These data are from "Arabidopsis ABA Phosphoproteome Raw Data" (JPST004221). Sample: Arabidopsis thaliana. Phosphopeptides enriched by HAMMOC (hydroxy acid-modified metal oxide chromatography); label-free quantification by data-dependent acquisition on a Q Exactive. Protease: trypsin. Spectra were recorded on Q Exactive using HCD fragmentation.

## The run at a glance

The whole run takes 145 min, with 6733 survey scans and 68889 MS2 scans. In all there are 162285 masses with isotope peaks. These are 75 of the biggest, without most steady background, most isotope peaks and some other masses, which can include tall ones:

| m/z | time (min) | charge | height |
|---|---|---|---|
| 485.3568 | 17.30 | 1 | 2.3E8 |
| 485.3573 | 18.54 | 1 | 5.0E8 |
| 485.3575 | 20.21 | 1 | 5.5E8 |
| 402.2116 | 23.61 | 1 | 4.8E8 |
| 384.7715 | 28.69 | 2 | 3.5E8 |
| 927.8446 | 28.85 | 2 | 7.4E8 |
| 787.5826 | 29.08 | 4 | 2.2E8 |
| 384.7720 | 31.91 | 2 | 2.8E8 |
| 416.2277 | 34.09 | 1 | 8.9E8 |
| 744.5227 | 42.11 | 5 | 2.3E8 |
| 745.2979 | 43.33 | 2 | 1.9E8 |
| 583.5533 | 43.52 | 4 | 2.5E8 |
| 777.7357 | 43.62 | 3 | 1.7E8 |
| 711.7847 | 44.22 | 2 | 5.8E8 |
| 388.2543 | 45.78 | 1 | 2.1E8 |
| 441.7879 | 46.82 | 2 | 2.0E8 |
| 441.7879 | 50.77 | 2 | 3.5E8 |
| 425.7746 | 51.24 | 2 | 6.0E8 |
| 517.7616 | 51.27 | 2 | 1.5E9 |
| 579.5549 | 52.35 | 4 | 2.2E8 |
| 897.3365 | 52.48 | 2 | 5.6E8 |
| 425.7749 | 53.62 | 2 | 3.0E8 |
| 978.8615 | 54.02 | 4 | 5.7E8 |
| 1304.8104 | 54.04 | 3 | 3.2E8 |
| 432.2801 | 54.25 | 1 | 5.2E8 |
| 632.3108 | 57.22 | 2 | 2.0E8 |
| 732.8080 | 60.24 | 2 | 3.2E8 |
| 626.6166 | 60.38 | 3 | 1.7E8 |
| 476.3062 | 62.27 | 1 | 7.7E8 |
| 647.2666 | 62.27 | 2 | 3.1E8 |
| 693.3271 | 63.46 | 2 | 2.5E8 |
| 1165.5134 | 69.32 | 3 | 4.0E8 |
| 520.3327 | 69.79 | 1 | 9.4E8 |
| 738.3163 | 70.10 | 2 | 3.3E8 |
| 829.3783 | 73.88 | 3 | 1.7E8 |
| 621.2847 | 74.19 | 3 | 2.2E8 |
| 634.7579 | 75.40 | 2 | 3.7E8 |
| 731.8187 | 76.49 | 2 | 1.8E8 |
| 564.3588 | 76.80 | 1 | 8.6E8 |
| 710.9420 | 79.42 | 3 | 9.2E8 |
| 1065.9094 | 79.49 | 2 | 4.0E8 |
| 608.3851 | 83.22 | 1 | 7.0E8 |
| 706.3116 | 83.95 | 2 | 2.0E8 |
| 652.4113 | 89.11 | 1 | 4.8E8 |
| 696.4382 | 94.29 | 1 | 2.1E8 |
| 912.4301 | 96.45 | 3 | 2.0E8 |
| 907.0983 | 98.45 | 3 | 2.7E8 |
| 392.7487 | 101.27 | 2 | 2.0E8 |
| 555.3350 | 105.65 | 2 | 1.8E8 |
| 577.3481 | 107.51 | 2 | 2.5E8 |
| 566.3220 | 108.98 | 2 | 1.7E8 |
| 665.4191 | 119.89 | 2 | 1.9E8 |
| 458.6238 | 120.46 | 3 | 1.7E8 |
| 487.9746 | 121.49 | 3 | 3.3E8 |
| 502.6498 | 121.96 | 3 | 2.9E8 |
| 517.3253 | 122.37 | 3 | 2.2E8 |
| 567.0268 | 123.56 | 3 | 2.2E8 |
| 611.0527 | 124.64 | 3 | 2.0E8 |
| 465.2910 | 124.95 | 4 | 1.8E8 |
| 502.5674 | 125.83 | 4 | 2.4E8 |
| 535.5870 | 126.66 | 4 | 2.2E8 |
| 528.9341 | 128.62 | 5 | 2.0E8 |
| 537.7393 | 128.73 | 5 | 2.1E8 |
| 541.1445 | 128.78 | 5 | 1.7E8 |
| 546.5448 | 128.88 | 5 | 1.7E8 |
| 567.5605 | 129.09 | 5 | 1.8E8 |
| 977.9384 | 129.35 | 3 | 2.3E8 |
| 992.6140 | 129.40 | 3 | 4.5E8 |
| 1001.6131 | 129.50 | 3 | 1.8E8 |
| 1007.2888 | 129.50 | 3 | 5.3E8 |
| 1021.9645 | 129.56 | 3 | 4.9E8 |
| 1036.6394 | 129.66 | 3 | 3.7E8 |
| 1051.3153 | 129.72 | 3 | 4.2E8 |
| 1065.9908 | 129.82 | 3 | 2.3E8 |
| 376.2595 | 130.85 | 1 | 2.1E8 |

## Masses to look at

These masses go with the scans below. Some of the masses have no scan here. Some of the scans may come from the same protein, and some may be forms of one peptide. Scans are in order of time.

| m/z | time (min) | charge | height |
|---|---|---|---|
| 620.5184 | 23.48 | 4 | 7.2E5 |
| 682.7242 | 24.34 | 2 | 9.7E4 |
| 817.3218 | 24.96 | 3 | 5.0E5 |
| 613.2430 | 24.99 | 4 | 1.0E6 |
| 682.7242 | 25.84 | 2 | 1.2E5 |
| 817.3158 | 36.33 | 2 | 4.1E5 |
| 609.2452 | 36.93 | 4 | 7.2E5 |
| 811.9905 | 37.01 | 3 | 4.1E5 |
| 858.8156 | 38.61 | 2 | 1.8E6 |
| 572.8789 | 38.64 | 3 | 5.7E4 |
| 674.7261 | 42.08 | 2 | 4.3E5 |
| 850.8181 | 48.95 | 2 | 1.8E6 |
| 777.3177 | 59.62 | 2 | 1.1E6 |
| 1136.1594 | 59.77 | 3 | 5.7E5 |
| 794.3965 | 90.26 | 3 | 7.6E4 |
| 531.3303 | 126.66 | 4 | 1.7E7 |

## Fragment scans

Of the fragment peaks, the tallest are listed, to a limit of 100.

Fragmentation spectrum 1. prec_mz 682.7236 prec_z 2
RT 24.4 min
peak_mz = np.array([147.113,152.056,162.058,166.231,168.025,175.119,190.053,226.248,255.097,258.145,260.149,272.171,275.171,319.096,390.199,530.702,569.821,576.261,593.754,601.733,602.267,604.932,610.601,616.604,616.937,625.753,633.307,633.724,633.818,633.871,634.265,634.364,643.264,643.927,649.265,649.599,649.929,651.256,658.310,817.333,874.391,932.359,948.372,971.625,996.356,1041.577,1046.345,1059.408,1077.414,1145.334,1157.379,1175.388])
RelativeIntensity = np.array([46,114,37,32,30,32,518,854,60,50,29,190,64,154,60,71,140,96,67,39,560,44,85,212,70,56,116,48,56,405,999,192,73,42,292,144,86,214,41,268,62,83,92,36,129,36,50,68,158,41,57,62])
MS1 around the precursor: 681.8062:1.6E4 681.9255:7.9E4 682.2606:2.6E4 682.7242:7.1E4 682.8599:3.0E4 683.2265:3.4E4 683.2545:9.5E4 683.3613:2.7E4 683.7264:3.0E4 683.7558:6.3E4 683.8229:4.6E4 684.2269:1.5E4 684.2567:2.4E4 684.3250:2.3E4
Assignments: y1 = 147.113; y2 = 275.171; y3 = 390.199; y5 = 576.261; y9 = 1046.345; y10 = 1175.388; b1 = 190.053; b2 = 319.096; y2-NH3 = 258.145; y8-H3PO4 = 817.333; y9-H3PO4 = 948.372; y10-H3PO4 = 1077.414; y10-H2O = 1157.379; b2-CH4SO = 255.097; a1 = 162.058
Sequence: (ac)-M(ox)EMGS(ph)DGEDQK (0.99)

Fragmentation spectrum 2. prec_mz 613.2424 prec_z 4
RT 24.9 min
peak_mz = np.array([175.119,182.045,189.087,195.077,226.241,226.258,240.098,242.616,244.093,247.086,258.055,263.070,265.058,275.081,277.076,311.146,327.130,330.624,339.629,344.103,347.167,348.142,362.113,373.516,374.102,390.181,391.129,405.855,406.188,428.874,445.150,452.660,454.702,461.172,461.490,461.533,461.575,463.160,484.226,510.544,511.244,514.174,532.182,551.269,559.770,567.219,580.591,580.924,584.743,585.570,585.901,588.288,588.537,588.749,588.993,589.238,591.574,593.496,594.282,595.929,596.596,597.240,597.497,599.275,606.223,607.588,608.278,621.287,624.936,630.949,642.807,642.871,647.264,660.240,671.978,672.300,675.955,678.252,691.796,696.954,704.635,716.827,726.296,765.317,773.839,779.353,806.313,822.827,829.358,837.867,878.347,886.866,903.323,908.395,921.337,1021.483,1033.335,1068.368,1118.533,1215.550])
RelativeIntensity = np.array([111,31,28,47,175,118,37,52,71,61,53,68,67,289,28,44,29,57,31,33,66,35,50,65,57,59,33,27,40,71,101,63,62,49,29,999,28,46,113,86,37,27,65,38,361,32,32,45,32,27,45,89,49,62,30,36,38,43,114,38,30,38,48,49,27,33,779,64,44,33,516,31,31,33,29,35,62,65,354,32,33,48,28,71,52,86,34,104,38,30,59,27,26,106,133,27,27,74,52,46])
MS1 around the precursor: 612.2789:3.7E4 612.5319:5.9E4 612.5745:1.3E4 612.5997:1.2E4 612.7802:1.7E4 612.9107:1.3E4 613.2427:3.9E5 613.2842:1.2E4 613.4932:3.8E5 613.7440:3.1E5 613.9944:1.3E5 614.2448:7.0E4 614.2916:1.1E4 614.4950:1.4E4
Assignments: y1 = 175.119; y3 = 347.167; y4 = 484.226; y4++ = 242.616; y5 = 621.287; y5++ = 311.146; y7 = 779.353; y7++ = 390.181; y8 = 908.395; y8++ = 454.702; y9 = 1021.483; y9++ = 511.244; y10 = 1118.533; y10++ = 559.770; y10+++ = 373.516; y12++ = 691.796; y12+++ = 461.533; y13++ = 765.317; y13+++ = 510.544; y14++ = 822.827; y15+++ = 591.574; y18+++ = 696.954; b2 = 275.081; b3 = 362.113; b4 = 463.160; b6 = 678.252; b7 = 806.313; b8 = 921.337; b9 = 1068.368; y11-H3PO4++ = 594.282; y12-H3PO4++ = 642.807; y14-H3PO4++ = 773.839; y15-H3PO4++ = 837.867; y15-NH3++ = 878.347; b2-NH3 = 258.055; b3-H2O = 344.103; b4-H2O = 445.150; b5-H2O = 532.182; b6-H2O = 660.240; b8-H2O = 903.323; a2 = 247.086; parent-H3PO4++++ = 588.749; parent-CH4SO++++ = 597.240; int(ST) = 189.087; int(QD) = 244.093; int(DM(ox)) = 263.070; int(PS(ph)) = 265.058; int(QDM(ox)) = 391.129; parent-CH4SO++++ 13C = 597.497
Sequence: NC(cam)STSQQDM(ox)PS(ph)PIESAHHGDR (0.99)

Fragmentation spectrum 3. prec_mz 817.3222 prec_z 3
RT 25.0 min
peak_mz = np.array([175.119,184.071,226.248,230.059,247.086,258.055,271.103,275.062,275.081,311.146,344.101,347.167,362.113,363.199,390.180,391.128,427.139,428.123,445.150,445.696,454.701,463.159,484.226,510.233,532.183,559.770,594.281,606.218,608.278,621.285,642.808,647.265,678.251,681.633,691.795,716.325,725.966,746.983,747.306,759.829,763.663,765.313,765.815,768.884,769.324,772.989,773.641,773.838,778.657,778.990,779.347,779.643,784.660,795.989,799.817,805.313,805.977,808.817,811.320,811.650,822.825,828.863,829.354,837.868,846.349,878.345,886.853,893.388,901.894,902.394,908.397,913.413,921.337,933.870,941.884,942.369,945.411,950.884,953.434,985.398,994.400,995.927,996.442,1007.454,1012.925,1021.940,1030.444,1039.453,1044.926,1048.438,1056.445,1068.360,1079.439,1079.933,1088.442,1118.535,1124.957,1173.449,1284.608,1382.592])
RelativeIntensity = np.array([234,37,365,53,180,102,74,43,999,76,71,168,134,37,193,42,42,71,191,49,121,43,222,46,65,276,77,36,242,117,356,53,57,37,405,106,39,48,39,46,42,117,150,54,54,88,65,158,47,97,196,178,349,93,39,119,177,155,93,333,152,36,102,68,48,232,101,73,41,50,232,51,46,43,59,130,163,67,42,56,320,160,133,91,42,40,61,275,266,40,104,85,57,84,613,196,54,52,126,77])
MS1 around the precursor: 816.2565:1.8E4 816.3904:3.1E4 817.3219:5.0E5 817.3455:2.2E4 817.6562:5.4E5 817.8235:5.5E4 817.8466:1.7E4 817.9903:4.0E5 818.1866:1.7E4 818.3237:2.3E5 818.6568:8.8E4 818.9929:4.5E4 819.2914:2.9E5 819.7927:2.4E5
Same neutral mass as scan 2, in a different charge state and at about the same time. The peaks in common include that scan's y7++, y8, y8++, y10, y10++, y12++, y13++ and y14++.
Assignments: y1 = 175.119; y3 = 347.167; y4 = 484.226; y5 = 621.285; y5++ = 311.146; y7 = 779.347; y7++ = 390.180; y8 = 908.397; y8++ = 454.701; y10 = 1118.535; y10++ = 559.770; y12 = 1382.592; y12++ = 691.795; y13++ = 765.313; y14++ = 822.825; y15++ = 886.853; y16++ = 950.884; y17++ = 994.400; y18++ = 1044.926; y19++ = 1088.442; y19+++ = 725.966; b2 = 275.081; b3 = 362.113; b4 = 463.159; b6 = 678.251; b8 = 921.337; y8-H2O++ = 445.696; y11-H3PO4++ = 594.281; y12-H3PO4 = 1284.608; y12-H3PO4++ = 642.808; y13-H3PO4++ = 716.325; y14-H3PO4++ = 773.838; y15-H3PO4++ = 837.868; y15-NH3++ = 878.345; y16-H3PO4++ = 901.894; y16-H2O++ = 941.884; y16-NH3++ = 942.369; y17-H3PO4++ = 945.411; y17-H2O++ = 985.398; y18-H3PO4++ = 995.927; y18-CH4SO++ = 1012.925; y19-H3PO4++ = 1039.453; y19-CH4SO++ = 1056.445; y19-H2O++ = 1079.439; y19-NH3++ = 1079.933; b2-NH3 = 258.055; b3-H2O = 344.101; b4-H2O = 445.150; b5-H2O = 532.183; a2 = 247.086; parent-H3PO4+++ = 784.660; parent-CH4SO+++ = 795.989; parent-H2O+++ = 811.320; parent-NH3+++ = 811.650; int(QDM(ox)) = 391.128; y13++ 13C = 765.815; y16-H3PO4++ 13C = 902.394
Sequence: NC(cam)STSQQDM(ox)PS(ph)PIESAHHGDR (0.99)

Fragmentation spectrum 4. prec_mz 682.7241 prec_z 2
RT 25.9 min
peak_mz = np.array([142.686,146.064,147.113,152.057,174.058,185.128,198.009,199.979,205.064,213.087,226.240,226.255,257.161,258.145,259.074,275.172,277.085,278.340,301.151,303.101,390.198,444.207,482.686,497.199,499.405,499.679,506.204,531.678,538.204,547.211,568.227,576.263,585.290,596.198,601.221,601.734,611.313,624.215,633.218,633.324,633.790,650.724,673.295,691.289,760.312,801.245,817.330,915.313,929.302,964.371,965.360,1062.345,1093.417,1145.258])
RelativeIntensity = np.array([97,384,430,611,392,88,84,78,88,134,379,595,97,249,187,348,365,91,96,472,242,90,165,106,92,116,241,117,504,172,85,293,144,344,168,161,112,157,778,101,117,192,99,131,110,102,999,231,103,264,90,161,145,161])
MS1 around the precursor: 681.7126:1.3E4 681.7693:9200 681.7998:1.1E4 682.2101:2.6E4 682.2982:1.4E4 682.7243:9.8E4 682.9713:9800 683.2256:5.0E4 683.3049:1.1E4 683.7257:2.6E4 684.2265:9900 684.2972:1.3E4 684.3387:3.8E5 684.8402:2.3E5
Same precursor as scan 1, but 2 min later. A modification may sit on another residue here, which would move the fragments between the two sites. Recurring here: scan 1's y1, y2, y3 and y5.
Assignments: y1 = 147.113; y2 = 275.172; y3 = 390.198; y5 = 576.263; y6 = 691.289; y8 = 915.313; y9 = 1062.345; y9++ = 531.678; y10++ = 596.198; b1 = 174.058; b2 = 303.101; y2-H2O = 257.161; y2-NH3 = 258.145; y7-H3PO4 = 760.312; y8-H3PO4 = 817.330; y9-H3PO4 = 964.371; y9-H3PO4++ = 482.686; y9-CH4SO++ = 499.679; y10-H3PO4 = 1093.417; y10-H3PO4++ = 547.211; a1 = 146.064; parent-CH4SO++ = 650.724; int(M(ox)G) = 205.064; int(EM(ox)-H2O) = 259.074; int(EM(ox)) = 277.085
Sequence: (ac)-MEM(ox)GS(ph)DGEDQK (0.99)

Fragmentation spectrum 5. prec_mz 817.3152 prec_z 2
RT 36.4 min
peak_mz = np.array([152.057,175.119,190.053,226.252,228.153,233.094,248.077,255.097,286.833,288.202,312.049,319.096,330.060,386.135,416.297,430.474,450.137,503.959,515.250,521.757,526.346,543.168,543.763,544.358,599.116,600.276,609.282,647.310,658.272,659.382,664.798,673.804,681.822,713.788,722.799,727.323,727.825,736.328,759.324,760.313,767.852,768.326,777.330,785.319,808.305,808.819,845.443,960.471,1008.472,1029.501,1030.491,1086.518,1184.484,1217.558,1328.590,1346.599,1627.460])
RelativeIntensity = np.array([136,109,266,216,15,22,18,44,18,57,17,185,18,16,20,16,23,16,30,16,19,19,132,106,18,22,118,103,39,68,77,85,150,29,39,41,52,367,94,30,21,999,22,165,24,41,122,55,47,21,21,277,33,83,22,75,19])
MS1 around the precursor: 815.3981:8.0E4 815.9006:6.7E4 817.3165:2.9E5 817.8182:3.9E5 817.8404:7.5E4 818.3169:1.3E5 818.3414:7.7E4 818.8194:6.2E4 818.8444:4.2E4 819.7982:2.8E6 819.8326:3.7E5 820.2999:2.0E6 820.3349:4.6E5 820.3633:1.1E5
Against scan 4, this peptide measures about 269.18 Da heavier. Shifted by that mass: that scan's y1 to 416.297 (y3 here), y2 to 544.358 (y4 here), y3 to 659.382 (y5 here), y5 to 845.443 (y7 here), y6 to 960.471 (y8 here).
Assignments: y1 = 175.119; y2 = 288.202; y3 = 416.297; y4 = 544.358; y5 = 659.382; y7 = 845.443; y8 = 960.471; y10 = 1184.484; y11++ = 658.272; y12++ = 722.799; b1 = 190.053; b2 = 319.096; b3 = 450.137; y4-H2O = 526.346; y9-H3PO4 = 1029.501; y9-H3PO4++ = 515.250; y10-H3PO4 = 1086.518; y10-H3PO4++ = 543.763; y11-H3PO4 = 1217.558; y11-H3PO4++ = 609.282; y12-H3PO4 = 1346.599; y12-H3PO4++ = 673.804; y12-H2O++ = 713.788; b2-CH4SO = 255.097; parent-H3PO4++ = 768.326; parent-CH4SO++ = 785.319; parent-H2O++ = 808.305
Sequence: (ac)-M(ox)EMGS(ph)DGEDQKIR (0.99)

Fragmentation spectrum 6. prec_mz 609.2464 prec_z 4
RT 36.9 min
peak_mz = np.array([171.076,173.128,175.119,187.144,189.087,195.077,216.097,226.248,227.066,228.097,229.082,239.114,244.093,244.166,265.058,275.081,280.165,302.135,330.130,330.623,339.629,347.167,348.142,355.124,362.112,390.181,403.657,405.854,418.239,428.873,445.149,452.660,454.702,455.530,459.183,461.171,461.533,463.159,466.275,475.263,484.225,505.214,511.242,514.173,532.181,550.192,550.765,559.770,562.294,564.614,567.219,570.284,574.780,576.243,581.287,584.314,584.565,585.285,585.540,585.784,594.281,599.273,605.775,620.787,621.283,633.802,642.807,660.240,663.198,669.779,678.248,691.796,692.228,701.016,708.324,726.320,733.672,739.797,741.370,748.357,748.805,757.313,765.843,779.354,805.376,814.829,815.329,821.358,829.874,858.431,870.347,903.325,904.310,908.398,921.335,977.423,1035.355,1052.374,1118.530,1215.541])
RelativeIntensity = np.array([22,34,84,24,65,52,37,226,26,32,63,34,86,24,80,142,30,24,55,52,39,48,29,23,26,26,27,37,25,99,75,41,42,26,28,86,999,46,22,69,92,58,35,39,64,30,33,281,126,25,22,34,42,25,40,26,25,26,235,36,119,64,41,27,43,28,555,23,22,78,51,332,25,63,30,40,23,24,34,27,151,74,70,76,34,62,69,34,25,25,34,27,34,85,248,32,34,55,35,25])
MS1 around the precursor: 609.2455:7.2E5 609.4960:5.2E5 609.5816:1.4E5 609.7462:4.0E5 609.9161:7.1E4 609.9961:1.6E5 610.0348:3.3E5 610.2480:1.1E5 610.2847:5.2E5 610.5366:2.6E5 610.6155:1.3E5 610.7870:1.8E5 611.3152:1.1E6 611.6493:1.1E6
Compared with scan 2, the neutral mass is about 15.98 Da lighter. The peaks in common include scan 2's y7++, y8, y8++, y9++, y10, y10++, y12++ and y12+++. Moved by the same mass, divided by the ion's charge: scan 2's b9 to 1052.374, y13++ to 757.313, y13+++ to 505.214, y14++ to 814.829.
Assignments: y1 = 175.119; y3 = 347.167; y4 = 484.225; y5 = 621.283; y7 = 779.354; y7++ = 390.181; y8 = 908.398; y8++ = 454.702; y9++ = 511.242; y10 = 1118.530; y10++ = 559.770; y12++ = 691.796; y12+++ = 461.533; y13++ = 757.313; y13+++ = 505.214; y14++ = 814.829; b2 = 275.081; b3 = 362.112; b4 = 463.159; b5 = 550.192; b6 = 678.248; b8 = 921.335; b9 = 1052.374; y10-H2O++ = 550.765; y11-H3PO4++ = 594.281; y12-H3PO4++ = 642.807; y13-H3PO4++ = 708.324; y13-NH3++ = 748.805; y14-H3PO4++ = 765.843; y15-H3PO4++ = 829.874; y15-NH3++ = 870.347; b4-H2O = 445.149; b5-H2O = 532.181; b6-H2O = 660.240; b8-H2O = 903.325; b8-NH3 = 904.310; b9-NH3 = 1035.355; int(ST-H2O) = 171.076; int(ST) = 189.087; int(SQ) = 216.097; int(QD) = 244.093; int(PS(ph)) = 265.058; int(SQQD) = 459.183; y14++ 13C = 815.329
Sequence: NC(cam)STSQQDMPS(ph)PIESAHHGDR (0.99)

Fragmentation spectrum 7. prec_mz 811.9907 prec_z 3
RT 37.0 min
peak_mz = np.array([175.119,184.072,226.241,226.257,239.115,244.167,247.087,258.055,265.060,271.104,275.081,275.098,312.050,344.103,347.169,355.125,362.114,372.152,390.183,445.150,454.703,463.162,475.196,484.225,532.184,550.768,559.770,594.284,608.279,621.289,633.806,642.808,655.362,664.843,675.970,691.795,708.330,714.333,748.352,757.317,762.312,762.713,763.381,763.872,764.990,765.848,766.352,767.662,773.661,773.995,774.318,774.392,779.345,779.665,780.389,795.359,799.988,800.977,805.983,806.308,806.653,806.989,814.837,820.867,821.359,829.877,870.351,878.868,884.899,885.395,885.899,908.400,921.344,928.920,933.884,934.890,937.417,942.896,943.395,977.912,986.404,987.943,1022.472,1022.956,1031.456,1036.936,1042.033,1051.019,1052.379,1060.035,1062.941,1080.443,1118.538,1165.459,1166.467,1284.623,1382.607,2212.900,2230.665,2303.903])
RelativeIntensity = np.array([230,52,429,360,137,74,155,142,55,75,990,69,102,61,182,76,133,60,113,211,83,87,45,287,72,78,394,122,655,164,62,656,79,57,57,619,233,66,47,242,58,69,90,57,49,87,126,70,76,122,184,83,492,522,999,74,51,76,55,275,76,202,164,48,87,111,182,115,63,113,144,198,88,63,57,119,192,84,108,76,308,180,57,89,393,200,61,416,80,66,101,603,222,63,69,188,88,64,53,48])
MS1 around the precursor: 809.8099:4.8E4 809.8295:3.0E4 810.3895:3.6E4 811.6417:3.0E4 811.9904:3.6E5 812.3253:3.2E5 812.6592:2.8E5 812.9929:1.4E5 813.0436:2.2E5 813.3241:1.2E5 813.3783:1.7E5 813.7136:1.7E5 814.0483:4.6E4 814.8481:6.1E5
Same neutral mass as scan 6, in a different charge state and at about the same time. The peaks in common include scan 6's y7++, y8, y8++, y10, y10++, y12++, y13++ and y14++.
Assignments: y1 = 175.119; y3 = 347.169; y4 = 484.225; y5 = 621.289; y7 = 779.345; y7++ = 390.183; y8 = 908.400; y8++ = 454.703; y10 = 1118.538; y10++ = 559.770; y12 = 1382.607; y12++ = 691.795; y13++ = 757.317; y14++ = 814.837; y15++ = 878.868; y16++ = 942.896; y17++ = 986.404; y18++ = 1036.936; y19++ = 1080.443; b2 = 275.081; b3 = 362.114; b4 = 463.162; b7 = 806.308; b8 = 921.344; b9 = 1052.379; y10-H2O++ = 550.768; y11-H3PO4++ = 594.284; y12-H3PO4 = 1284.623; y12-H3PO4++ = 642.808; y13-H3PO4++ = 708.330; y14-H3PO4++ = 765.848; y15-H3PO4++ = 829.877; y15-NH3++ = 870.351; y16-H2O++ = 933.884; y17-H3PO4++ = 937.417; y18-H3PO4++ = 987.943; y19-H3PO4++ = 1031.456; b2-NH3 = 258.055; b3-H2O = 344.103; b4-H2O = 445.150; b5-H2O = 532.184; a2 = 247.087; parent-H2O+++ = 805.983; int(PS(ph)) = 265.060; int(QQD) = 372.152; int(PS(ph)PI) = 475.196; y14-H3PO4++ 13C = 766.352; y16++ 13C = 943.395
Sequence: NC(cam)STSQQDMPS(ph)PIESAHHGDR (0.99)

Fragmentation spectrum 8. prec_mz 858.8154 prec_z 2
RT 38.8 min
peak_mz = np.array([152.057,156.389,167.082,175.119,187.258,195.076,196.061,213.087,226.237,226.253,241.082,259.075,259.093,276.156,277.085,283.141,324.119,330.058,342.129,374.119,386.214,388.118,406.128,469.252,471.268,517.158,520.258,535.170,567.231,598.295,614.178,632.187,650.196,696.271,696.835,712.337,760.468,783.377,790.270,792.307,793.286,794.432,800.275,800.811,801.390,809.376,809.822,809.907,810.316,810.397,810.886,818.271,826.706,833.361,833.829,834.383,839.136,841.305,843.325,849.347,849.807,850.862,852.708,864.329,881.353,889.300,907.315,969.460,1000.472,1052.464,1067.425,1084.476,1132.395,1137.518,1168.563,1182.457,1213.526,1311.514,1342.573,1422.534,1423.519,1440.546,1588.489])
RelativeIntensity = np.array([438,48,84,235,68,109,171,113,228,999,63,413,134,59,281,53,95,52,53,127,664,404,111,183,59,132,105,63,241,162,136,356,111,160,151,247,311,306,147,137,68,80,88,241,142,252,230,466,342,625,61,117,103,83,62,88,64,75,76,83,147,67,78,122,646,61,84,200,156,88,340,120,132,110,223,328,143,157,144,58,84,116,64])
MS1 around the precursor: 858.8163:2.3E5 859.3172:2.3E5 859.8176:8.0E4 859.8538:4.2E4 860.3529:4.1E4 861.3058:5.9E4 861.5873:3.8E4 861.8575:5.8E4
Assignments: y1 = 175.119; y3 = 386.214; y4 = 567.231; y5 = 696.271; y6 = 810.316; y7 = 881.353; y8 = 1067.425; y9 = 1182.457; y11 = 1440.546; b2 = 277.085; b3 = 406.128; b4 = 535.170; b5 = 650.196; b7 = 907.315; y4-H3PO4 = 469.252; y5-H3PO4 = 598.295; y6-H3PO4 = 712.337; y6-H2O = 792.307; y6-NH3 = 793.286; y7-H3PO4 = 783.377; y7-NH3 = 864.329; y8-H3PO4 = 969.460; y9-H3PO4 = 1084.476; y10-H3PO4 = 1213.526; y11-H3PO4 = 1342.573; y11-H2O = 1422.534; y11-NH3 = 1423.519; b2-CH4SO = 213.087; b2-H2O = 259.075; b3-CH4SO = 342.129; b3-H2O = 388.118; b4-H2O = 517.158; b5-H2O = 632.187; b6-H2O = 818.271; b7-H2O = 889.300; b9-H2O = 1132.395; parent-H3PO4++ = 809.822; parent-H2O++ = 849.807; int(EE-H2O) = 241.082; int(EE) = 259.093; int(EED) = 374.119
Sequence: EM(ox)EEDWANET(ph)PNR (0.99)

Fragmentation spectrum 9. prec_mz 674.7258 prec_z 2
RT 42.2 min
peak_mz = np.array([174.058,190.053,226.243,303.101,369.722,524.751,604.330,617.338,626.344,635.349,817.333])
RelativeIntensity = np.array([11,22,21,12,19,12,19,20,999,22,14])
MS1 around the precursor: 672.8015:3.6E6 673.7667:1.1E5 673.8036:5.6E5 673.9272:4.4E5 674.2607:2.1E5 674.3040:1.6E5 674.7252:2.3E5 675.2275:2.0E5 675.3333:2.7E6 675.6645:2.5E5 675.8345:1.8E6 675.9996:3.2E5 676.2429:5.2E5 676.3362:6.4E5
Assignments: b1 = 174.058; b2 = 303.101; y8-H3PO4 = 817.333
Sequence: (ac)-MEMGS(ph)DGEDQK (0.90)

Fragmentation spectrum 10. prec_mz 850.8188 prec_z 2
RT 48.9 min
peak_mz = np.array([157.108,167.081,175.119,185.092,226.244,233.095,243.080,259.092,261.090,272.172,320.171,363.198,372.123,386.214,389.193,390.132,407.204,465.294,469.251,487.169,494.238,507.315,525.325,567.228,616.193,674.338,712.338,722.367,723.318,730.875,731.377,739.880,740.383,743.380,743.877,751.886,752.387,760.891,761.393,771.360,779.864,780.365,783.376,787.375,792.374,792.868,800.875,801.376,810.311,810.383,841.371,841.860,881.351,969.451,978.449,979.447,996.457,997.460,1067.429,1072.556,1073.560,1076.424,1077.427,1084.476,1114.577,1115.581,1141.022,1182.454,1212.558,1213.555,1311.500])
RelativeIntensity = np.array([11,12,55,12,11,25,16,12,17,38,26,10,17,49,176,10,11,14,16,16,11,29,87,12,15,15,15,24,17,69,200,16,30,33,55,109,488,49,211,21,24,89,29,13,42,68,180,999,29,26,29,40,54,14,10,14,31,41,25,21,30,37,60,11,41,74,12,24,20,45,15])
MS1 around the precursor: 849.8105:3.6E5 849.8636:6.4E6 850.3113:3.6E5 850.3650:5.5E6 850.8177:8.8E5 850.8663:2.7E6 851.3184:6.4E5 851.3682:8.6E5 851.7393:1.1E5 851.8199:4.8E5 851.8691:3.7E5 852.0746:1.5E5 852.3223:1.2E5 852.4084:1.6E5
Against scan 8, this peptide measures about 15.99 Da lighter. The peaks in common include that scan's y1, y3, y4, y6, y7, y8 and y9. Moved by the same mass: that scan's b2 to 261.090, b3 to 390.132.
Assignments: y1 = 175.119; y3 = 386.214; y4 = 567.228; y6 = 810.311; y7 = 881.351; y8 = 1067.429; y9 = 1182.454; y10 = 1311.500; b2 = 261.090; b3 = 390.132; y1-H2O = 157.108; y4-H3PO4 = 469.251; y6-H3PO4 = 712.338; y7-H3PO4 = 783.376; y8-H3PO4 = 969.451; y9-H3PO4 = 1084.476; b2-H2O = 243.080; b3-H2O = 372.123; b5-H2O = 616.193; a2 = 233.095
Sequence: EMEEDWANET(ph)PNR (0.90)

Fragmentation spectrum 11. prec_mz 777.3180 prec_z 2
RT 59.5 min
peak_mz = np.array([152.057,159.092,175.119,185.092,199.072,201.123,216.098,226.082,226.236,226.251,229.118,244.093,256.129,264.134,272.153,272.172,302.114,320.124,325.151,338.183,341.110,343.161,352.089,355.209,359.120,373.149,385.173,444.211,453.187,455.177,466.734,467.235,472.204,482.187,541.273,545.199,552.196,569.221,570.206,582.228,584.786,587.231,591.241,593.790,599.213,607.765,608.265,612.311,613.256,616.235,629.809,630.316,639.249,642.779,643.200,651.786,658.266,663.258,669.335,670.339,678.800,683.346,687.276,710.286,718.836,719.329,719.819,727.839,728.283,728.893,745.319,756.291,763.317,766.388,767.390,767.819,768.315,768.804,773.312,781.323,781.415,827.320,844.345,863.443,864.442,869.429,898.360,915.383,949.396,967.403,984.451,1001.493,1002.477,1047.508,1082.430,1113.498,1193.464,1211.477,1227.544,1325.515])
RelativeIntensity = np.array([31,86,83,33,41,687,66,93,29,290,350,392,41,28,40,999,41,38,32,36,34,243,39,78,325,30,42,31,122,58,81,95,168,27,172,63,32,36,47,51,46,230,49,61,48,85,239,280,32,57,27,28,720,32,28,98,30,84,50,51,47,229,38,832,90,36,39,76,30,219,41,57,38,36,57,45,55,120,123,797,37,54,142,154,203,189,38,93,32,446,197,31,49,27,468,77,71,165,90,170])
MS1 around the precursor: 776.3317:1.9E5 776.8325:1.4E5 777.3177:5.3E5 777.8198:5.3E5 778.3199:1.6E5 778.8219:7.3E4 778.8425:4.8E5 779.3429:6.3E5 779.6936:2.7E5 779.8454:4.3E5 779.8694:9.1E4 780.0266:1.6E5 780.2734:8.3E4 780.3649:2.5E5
Assignments: y1 = 175.119; y2 = 272.172; y3 = 453.187; y4 = 582.228; y5 = 639.249; y6 = 710.286; y7 = 781.323; y8 = 967.403; y9 = 1082.430; y10 = 1211.477; y11 = 1325.515; y11++ = 663.258; b2 = 229.118; b3 = 343.161; b4 = 472.204; b5 = 587.231; b6 = 773.312; b7 = 844.345; b8 = 915.383; y3-H3PO4 = 355.209; y5-H3PO4 = 541.273; y6-H3PO4 = 612.311; y7-H3PO4 = 683.346; y7-H2O = 763.317; y8-H3PO4 = 869.429; y8-H2O = 949.396; y9-H3PO4 = 984.451; y10-H3PO4 = 1113.498; y10-H2O = 1193.464; y11-H3PO4 = 1227.544; b3-H2O = 325.151; b4-NH3 = 455.177; b5-H2O = 569.221; b5-NH3 = 570.206; b7-NH3 = 827.320; b8-NH3 = 898.360; a2 = 201.123; a4 = 444.211; a6 = 745.319; parent-H2O++ = 768.315; parent-NH3++ = 768.804; int(NE-CO) = 216.098; int(NE-H2O) = 226.082; int(NE) = 244.093; int(DW) = 302.114; int(NED-H2O) = 341.110; int(NED) = 359.120; int(DWA) = 373.149; int(NEDW) = 545.199; immonium W = 159.092
Sequence: DINEDWAAGET(ph)PR (0.99)

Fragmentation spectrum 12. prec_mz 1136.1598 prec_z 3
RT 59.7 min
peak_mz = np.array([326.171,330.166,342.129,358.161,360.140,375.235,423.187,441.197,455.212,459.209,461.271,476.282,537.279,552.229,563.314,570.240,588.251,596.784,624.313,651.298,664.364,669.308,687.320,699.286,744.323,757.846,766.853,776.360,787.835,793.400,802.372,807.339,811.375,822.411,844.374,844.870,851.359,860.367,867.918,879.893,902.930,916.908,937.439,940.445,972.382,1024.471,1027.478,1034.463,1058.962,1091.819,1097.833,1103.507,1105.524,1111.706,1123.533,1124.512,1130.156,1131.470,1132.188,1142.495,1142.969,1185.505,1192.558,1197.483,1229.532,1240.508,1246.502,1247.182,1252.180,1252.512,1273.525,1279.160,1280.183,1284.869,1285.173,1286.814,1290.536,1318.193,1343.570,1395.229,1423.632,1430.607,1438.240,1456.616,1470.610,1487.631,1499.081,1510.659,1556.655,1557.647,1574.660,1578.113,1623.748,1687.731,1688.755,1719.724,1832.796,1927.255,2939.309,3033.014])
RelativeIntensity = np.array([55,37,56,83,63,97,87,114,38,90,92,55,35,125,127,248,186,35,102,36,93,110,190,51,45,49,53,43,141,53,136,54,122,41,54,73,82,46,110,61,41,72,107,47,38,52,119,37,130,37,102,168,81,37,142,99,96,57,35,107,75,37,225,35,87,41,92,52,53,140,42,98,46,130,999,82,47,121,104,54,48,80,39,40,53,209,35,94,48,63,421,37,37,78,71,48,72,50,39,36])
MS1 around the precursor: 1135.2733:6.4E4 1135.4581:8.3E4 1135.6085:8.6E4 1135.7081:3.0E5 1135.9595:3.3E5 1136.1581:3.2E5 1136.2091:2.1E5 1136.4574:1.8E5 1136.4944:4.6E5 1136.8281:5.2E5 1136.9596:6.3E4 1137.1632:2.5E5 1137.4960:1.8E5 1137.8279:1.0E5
Assignments: y3 = 375.235; y4 = 476.282; y5 = 563.314; y6 = 664.364; y7 = 793.400; y8 = 940.445; y9 = 1027.478; y10 = 1142.495; y11 = 1229.532; y12 = 1343.570; y13 = 1430.607; y14 = 1487.631; y14++ = 744.323; y15 = 1574.660; y15++ = 787.835; y16 = 1687.731; y16++ = 844.374; y17++ = 879.893; y21++ = 1058.962; b5 = 537.279; b6 = 624.313; b8 = 822.411; b9 = 937.439; b10 = 1024.471; b11 = 1123.533; b12 = 1290.536; b17 = 1719.724; b17++ = 860.367; b18 = 1832.796; b18++ = 916.908; y14-CH4SO = 1423.632; y14-NH3 = 1470.610; y15-CH4SO = 1510.659; y15-H2O = 1556.655; y15-NH3 = 1557.647; y16-CH4SO = 1623.748; b11-H2O = 1105.524; b12-H3PO4 = 1192.558; b12-NH3 = 1273.525; b12-H3PO4++ = 596.784; b14-H2O = 1456.616; b17-H3PO4++ = 811.375; b17-H2O++ = 851.359; b18-H3PO4++ = 867.918; parent-H3PO4+++ = 1103.507; parent-H2O+++ = 1130.156; y16++ 13C = 844.870
Sequence: SVVNHSPTDSVS(ph)PSSSAISGSNSDSM(ox)ETSTSIR (0.99)

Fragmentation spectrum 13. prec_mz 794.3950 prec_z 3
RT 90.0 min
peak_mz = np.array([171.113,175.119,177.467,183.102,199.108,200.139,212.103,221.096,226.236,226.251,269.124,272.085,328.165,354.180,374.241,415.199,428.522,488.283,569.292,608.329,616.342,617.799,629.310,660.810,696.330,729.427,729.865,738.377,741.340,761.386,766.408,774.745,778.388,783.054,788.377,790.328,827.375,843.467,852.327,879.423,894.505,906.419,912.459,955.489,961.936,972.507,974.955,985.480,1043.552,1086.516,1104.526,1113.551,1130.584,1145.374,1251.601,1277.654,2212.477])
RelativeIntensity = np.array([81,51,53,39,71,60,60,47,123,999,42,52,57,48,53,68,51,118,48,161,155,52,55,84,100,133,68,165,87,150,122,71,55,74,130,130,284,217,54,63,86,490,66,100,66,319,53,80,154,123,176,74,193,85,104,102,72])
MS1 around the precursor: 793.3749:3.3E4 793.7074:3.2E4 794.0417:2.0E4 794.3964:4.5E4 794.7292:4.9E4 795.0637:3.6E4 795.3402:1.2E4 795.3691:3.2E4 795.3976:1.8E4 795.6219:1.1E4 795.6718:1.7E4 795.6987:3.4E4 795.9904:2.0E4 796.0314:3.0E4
Assignments: y3 = 374.241; y4 = 488.283; y5 = 616.342; y6 = 729.427; y7 = 843.467; y8 = 972.507; y9 = 1043.552; y10 = 1130.584; y11 = 1277.654; y13++ = 738.377; b8 = 906.419; b10 = 1104.526; b11 = 1251.601; y8-NH3 = 955.489; y10-NH3 = 1113.551; y13-NH3++ = 729.865; b2-NH3 = 199.108; b9-H2O = 985.480; b10-H2O = 1086.516; b12-H2O++ = 660.810; b13-H2O++ = 696.330
Sequence: SKDIM(ox)SDIPTFSAENLQNNLK (0.99)

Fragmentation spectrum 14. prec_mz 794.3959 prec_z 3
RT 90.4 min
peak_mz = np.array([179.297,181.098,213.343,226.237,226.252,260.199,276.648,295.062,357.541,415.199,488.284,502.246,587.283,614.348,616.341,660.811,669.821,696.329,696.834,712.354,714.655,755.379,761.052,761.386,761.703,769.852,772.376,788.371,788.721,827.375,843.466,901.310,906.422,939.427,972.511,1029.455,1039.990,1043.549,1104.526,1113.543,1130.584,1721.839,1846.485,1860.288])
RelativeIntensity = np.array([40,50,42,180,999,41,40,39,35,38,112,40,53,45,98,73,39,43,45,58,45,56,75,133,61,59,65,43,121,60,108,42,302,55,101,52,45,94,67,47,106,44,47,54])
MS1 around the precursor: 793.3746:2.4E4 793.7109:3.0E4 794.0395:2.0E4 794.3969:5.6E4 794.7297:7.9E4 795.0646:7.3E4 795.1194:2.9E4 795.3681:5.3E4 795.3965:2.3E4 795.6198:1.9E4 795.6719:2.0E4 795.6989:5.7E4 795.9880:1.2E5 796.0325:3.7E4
The same precursor as scan 13 and at about the same time. Shared peaks include that scan's b8, b10, y4, y5, y7, y8, y9 and y10.
Assignments: y2 = 260.199; y4 = 488.284; y5 = 616.341; y7 = 843.466; y8 = 972.511; y9 = 1043.549; y10 = 1130.584; b8 = 906.422; b9++ = 502.246; b10 = 1104.526; b12++ = 669.821; b14++ = 769.852; y10-NH3 = 1113.543; b12-H2O++ = 660.811; b13-H2O++ = 696.329; b13-NH3++ = 696.834; parent-NH3+++ = 788.721
Sequence: SKDIM(ox)SDIPTFSAENLQNNLK (0.99)

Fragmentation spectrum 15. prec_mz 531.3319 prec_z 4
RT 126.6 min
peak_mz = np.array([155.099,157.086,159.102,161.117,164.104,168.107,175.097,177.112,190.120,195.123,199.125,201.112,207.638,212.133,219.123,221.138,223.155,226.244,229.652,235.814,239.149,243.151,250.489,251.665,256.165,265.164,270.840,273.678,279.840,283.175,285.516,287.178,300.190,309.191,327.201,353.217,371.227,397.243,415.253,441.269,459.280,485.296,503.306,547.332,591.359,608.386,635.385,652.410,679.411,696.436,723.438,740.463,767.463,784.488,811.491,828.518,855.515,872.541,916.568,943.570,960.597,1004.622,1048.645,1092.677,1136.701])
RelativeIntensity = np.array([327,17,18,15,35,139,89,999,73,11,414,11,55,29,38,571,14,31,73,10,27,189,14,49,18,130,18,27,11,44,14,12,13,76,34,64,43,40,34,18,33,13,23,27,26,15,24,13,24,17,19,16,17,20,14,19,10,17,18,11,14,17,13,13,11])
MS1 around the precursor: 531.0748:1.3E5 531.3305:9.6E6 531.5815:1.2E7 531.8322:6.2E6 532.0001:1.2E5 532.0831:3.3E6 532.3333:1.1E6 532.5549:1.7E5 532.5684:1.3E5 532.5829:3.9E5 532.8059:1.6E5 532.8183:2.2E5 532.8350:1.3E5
Assignments: -
Sequence: no confident match

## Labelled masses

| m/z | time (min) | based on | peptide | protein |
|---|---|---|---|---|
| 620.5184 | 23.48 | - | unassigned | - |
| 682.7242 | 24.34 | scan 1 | (ac)-M(ox)EMGS(ph)DGEDQK | RLT1 |
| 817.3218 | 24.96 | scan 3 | NC(cam)STSQQDM(ox)PS(ph)PIESAHHGDR | RLT1 |
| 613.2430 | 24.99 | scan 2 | NC(cam)STSQQDM(ox)PS(ph)PIESAHHGDR | RLT1 |
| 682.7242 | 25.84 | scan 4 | (ac)-MEM(ox)GS(ph)DGEDQK | RLT1 |
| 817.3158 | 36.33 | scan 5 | (ac)-M(ox)EMGS(ph)DGEDQKIR | RLT1 |
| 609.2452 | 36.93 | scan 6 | NC(cam)STSQQDMPS(ph)PIESAHHGDR | RLT1 |
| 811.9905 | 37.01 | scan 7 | NC(cam)STSQQDMPS(ph)PIESAHHGDR | RLT1 |
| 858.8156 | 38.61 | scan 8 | EM(ox)EEDWANET(ph)PNR | RLT1 |
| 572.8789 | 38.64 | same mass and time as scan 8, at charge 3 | EM(ox)EEDWANET(ph)PNR | RLT1 |
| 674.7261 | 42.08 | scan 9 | (ac)-MEMGS(ph)DGEDQK | RLT1 |
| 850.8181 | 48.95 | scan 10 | EMEEDWANET(ph)PNR | RLT1 |
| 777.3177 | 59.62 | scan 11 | DINEDWAAGET(ph)PR | RLT1 |
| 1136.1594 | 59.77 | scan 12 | SVVNHSPTDSVS(ph)PSSSAISGSNSDSM(ox)ETSTSIR | RLT1 |
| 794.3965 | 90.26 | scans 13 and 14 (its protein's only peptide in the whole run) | SKDIM(ox)SDIPTFSAENLQNNLK | ER membrane protein complex subunit 6 (Q9FGZ2) (rests on one peptide) |
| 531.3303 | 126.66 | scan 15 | probably an ethoxylated polymer, one of a series with steps of C2H4O | - |

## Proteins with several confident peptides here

- Scans 1, 2, 3, 4, 5, 6, 7, 8, 9, 10, 11 and 12: 6 peptides of Homeobox-DDT domain protein RLT1 (RLT1, F4HY56). These scans cover residues 1-13, 311-331, 1196-1228 and 1579-1604 of its 1705 residues.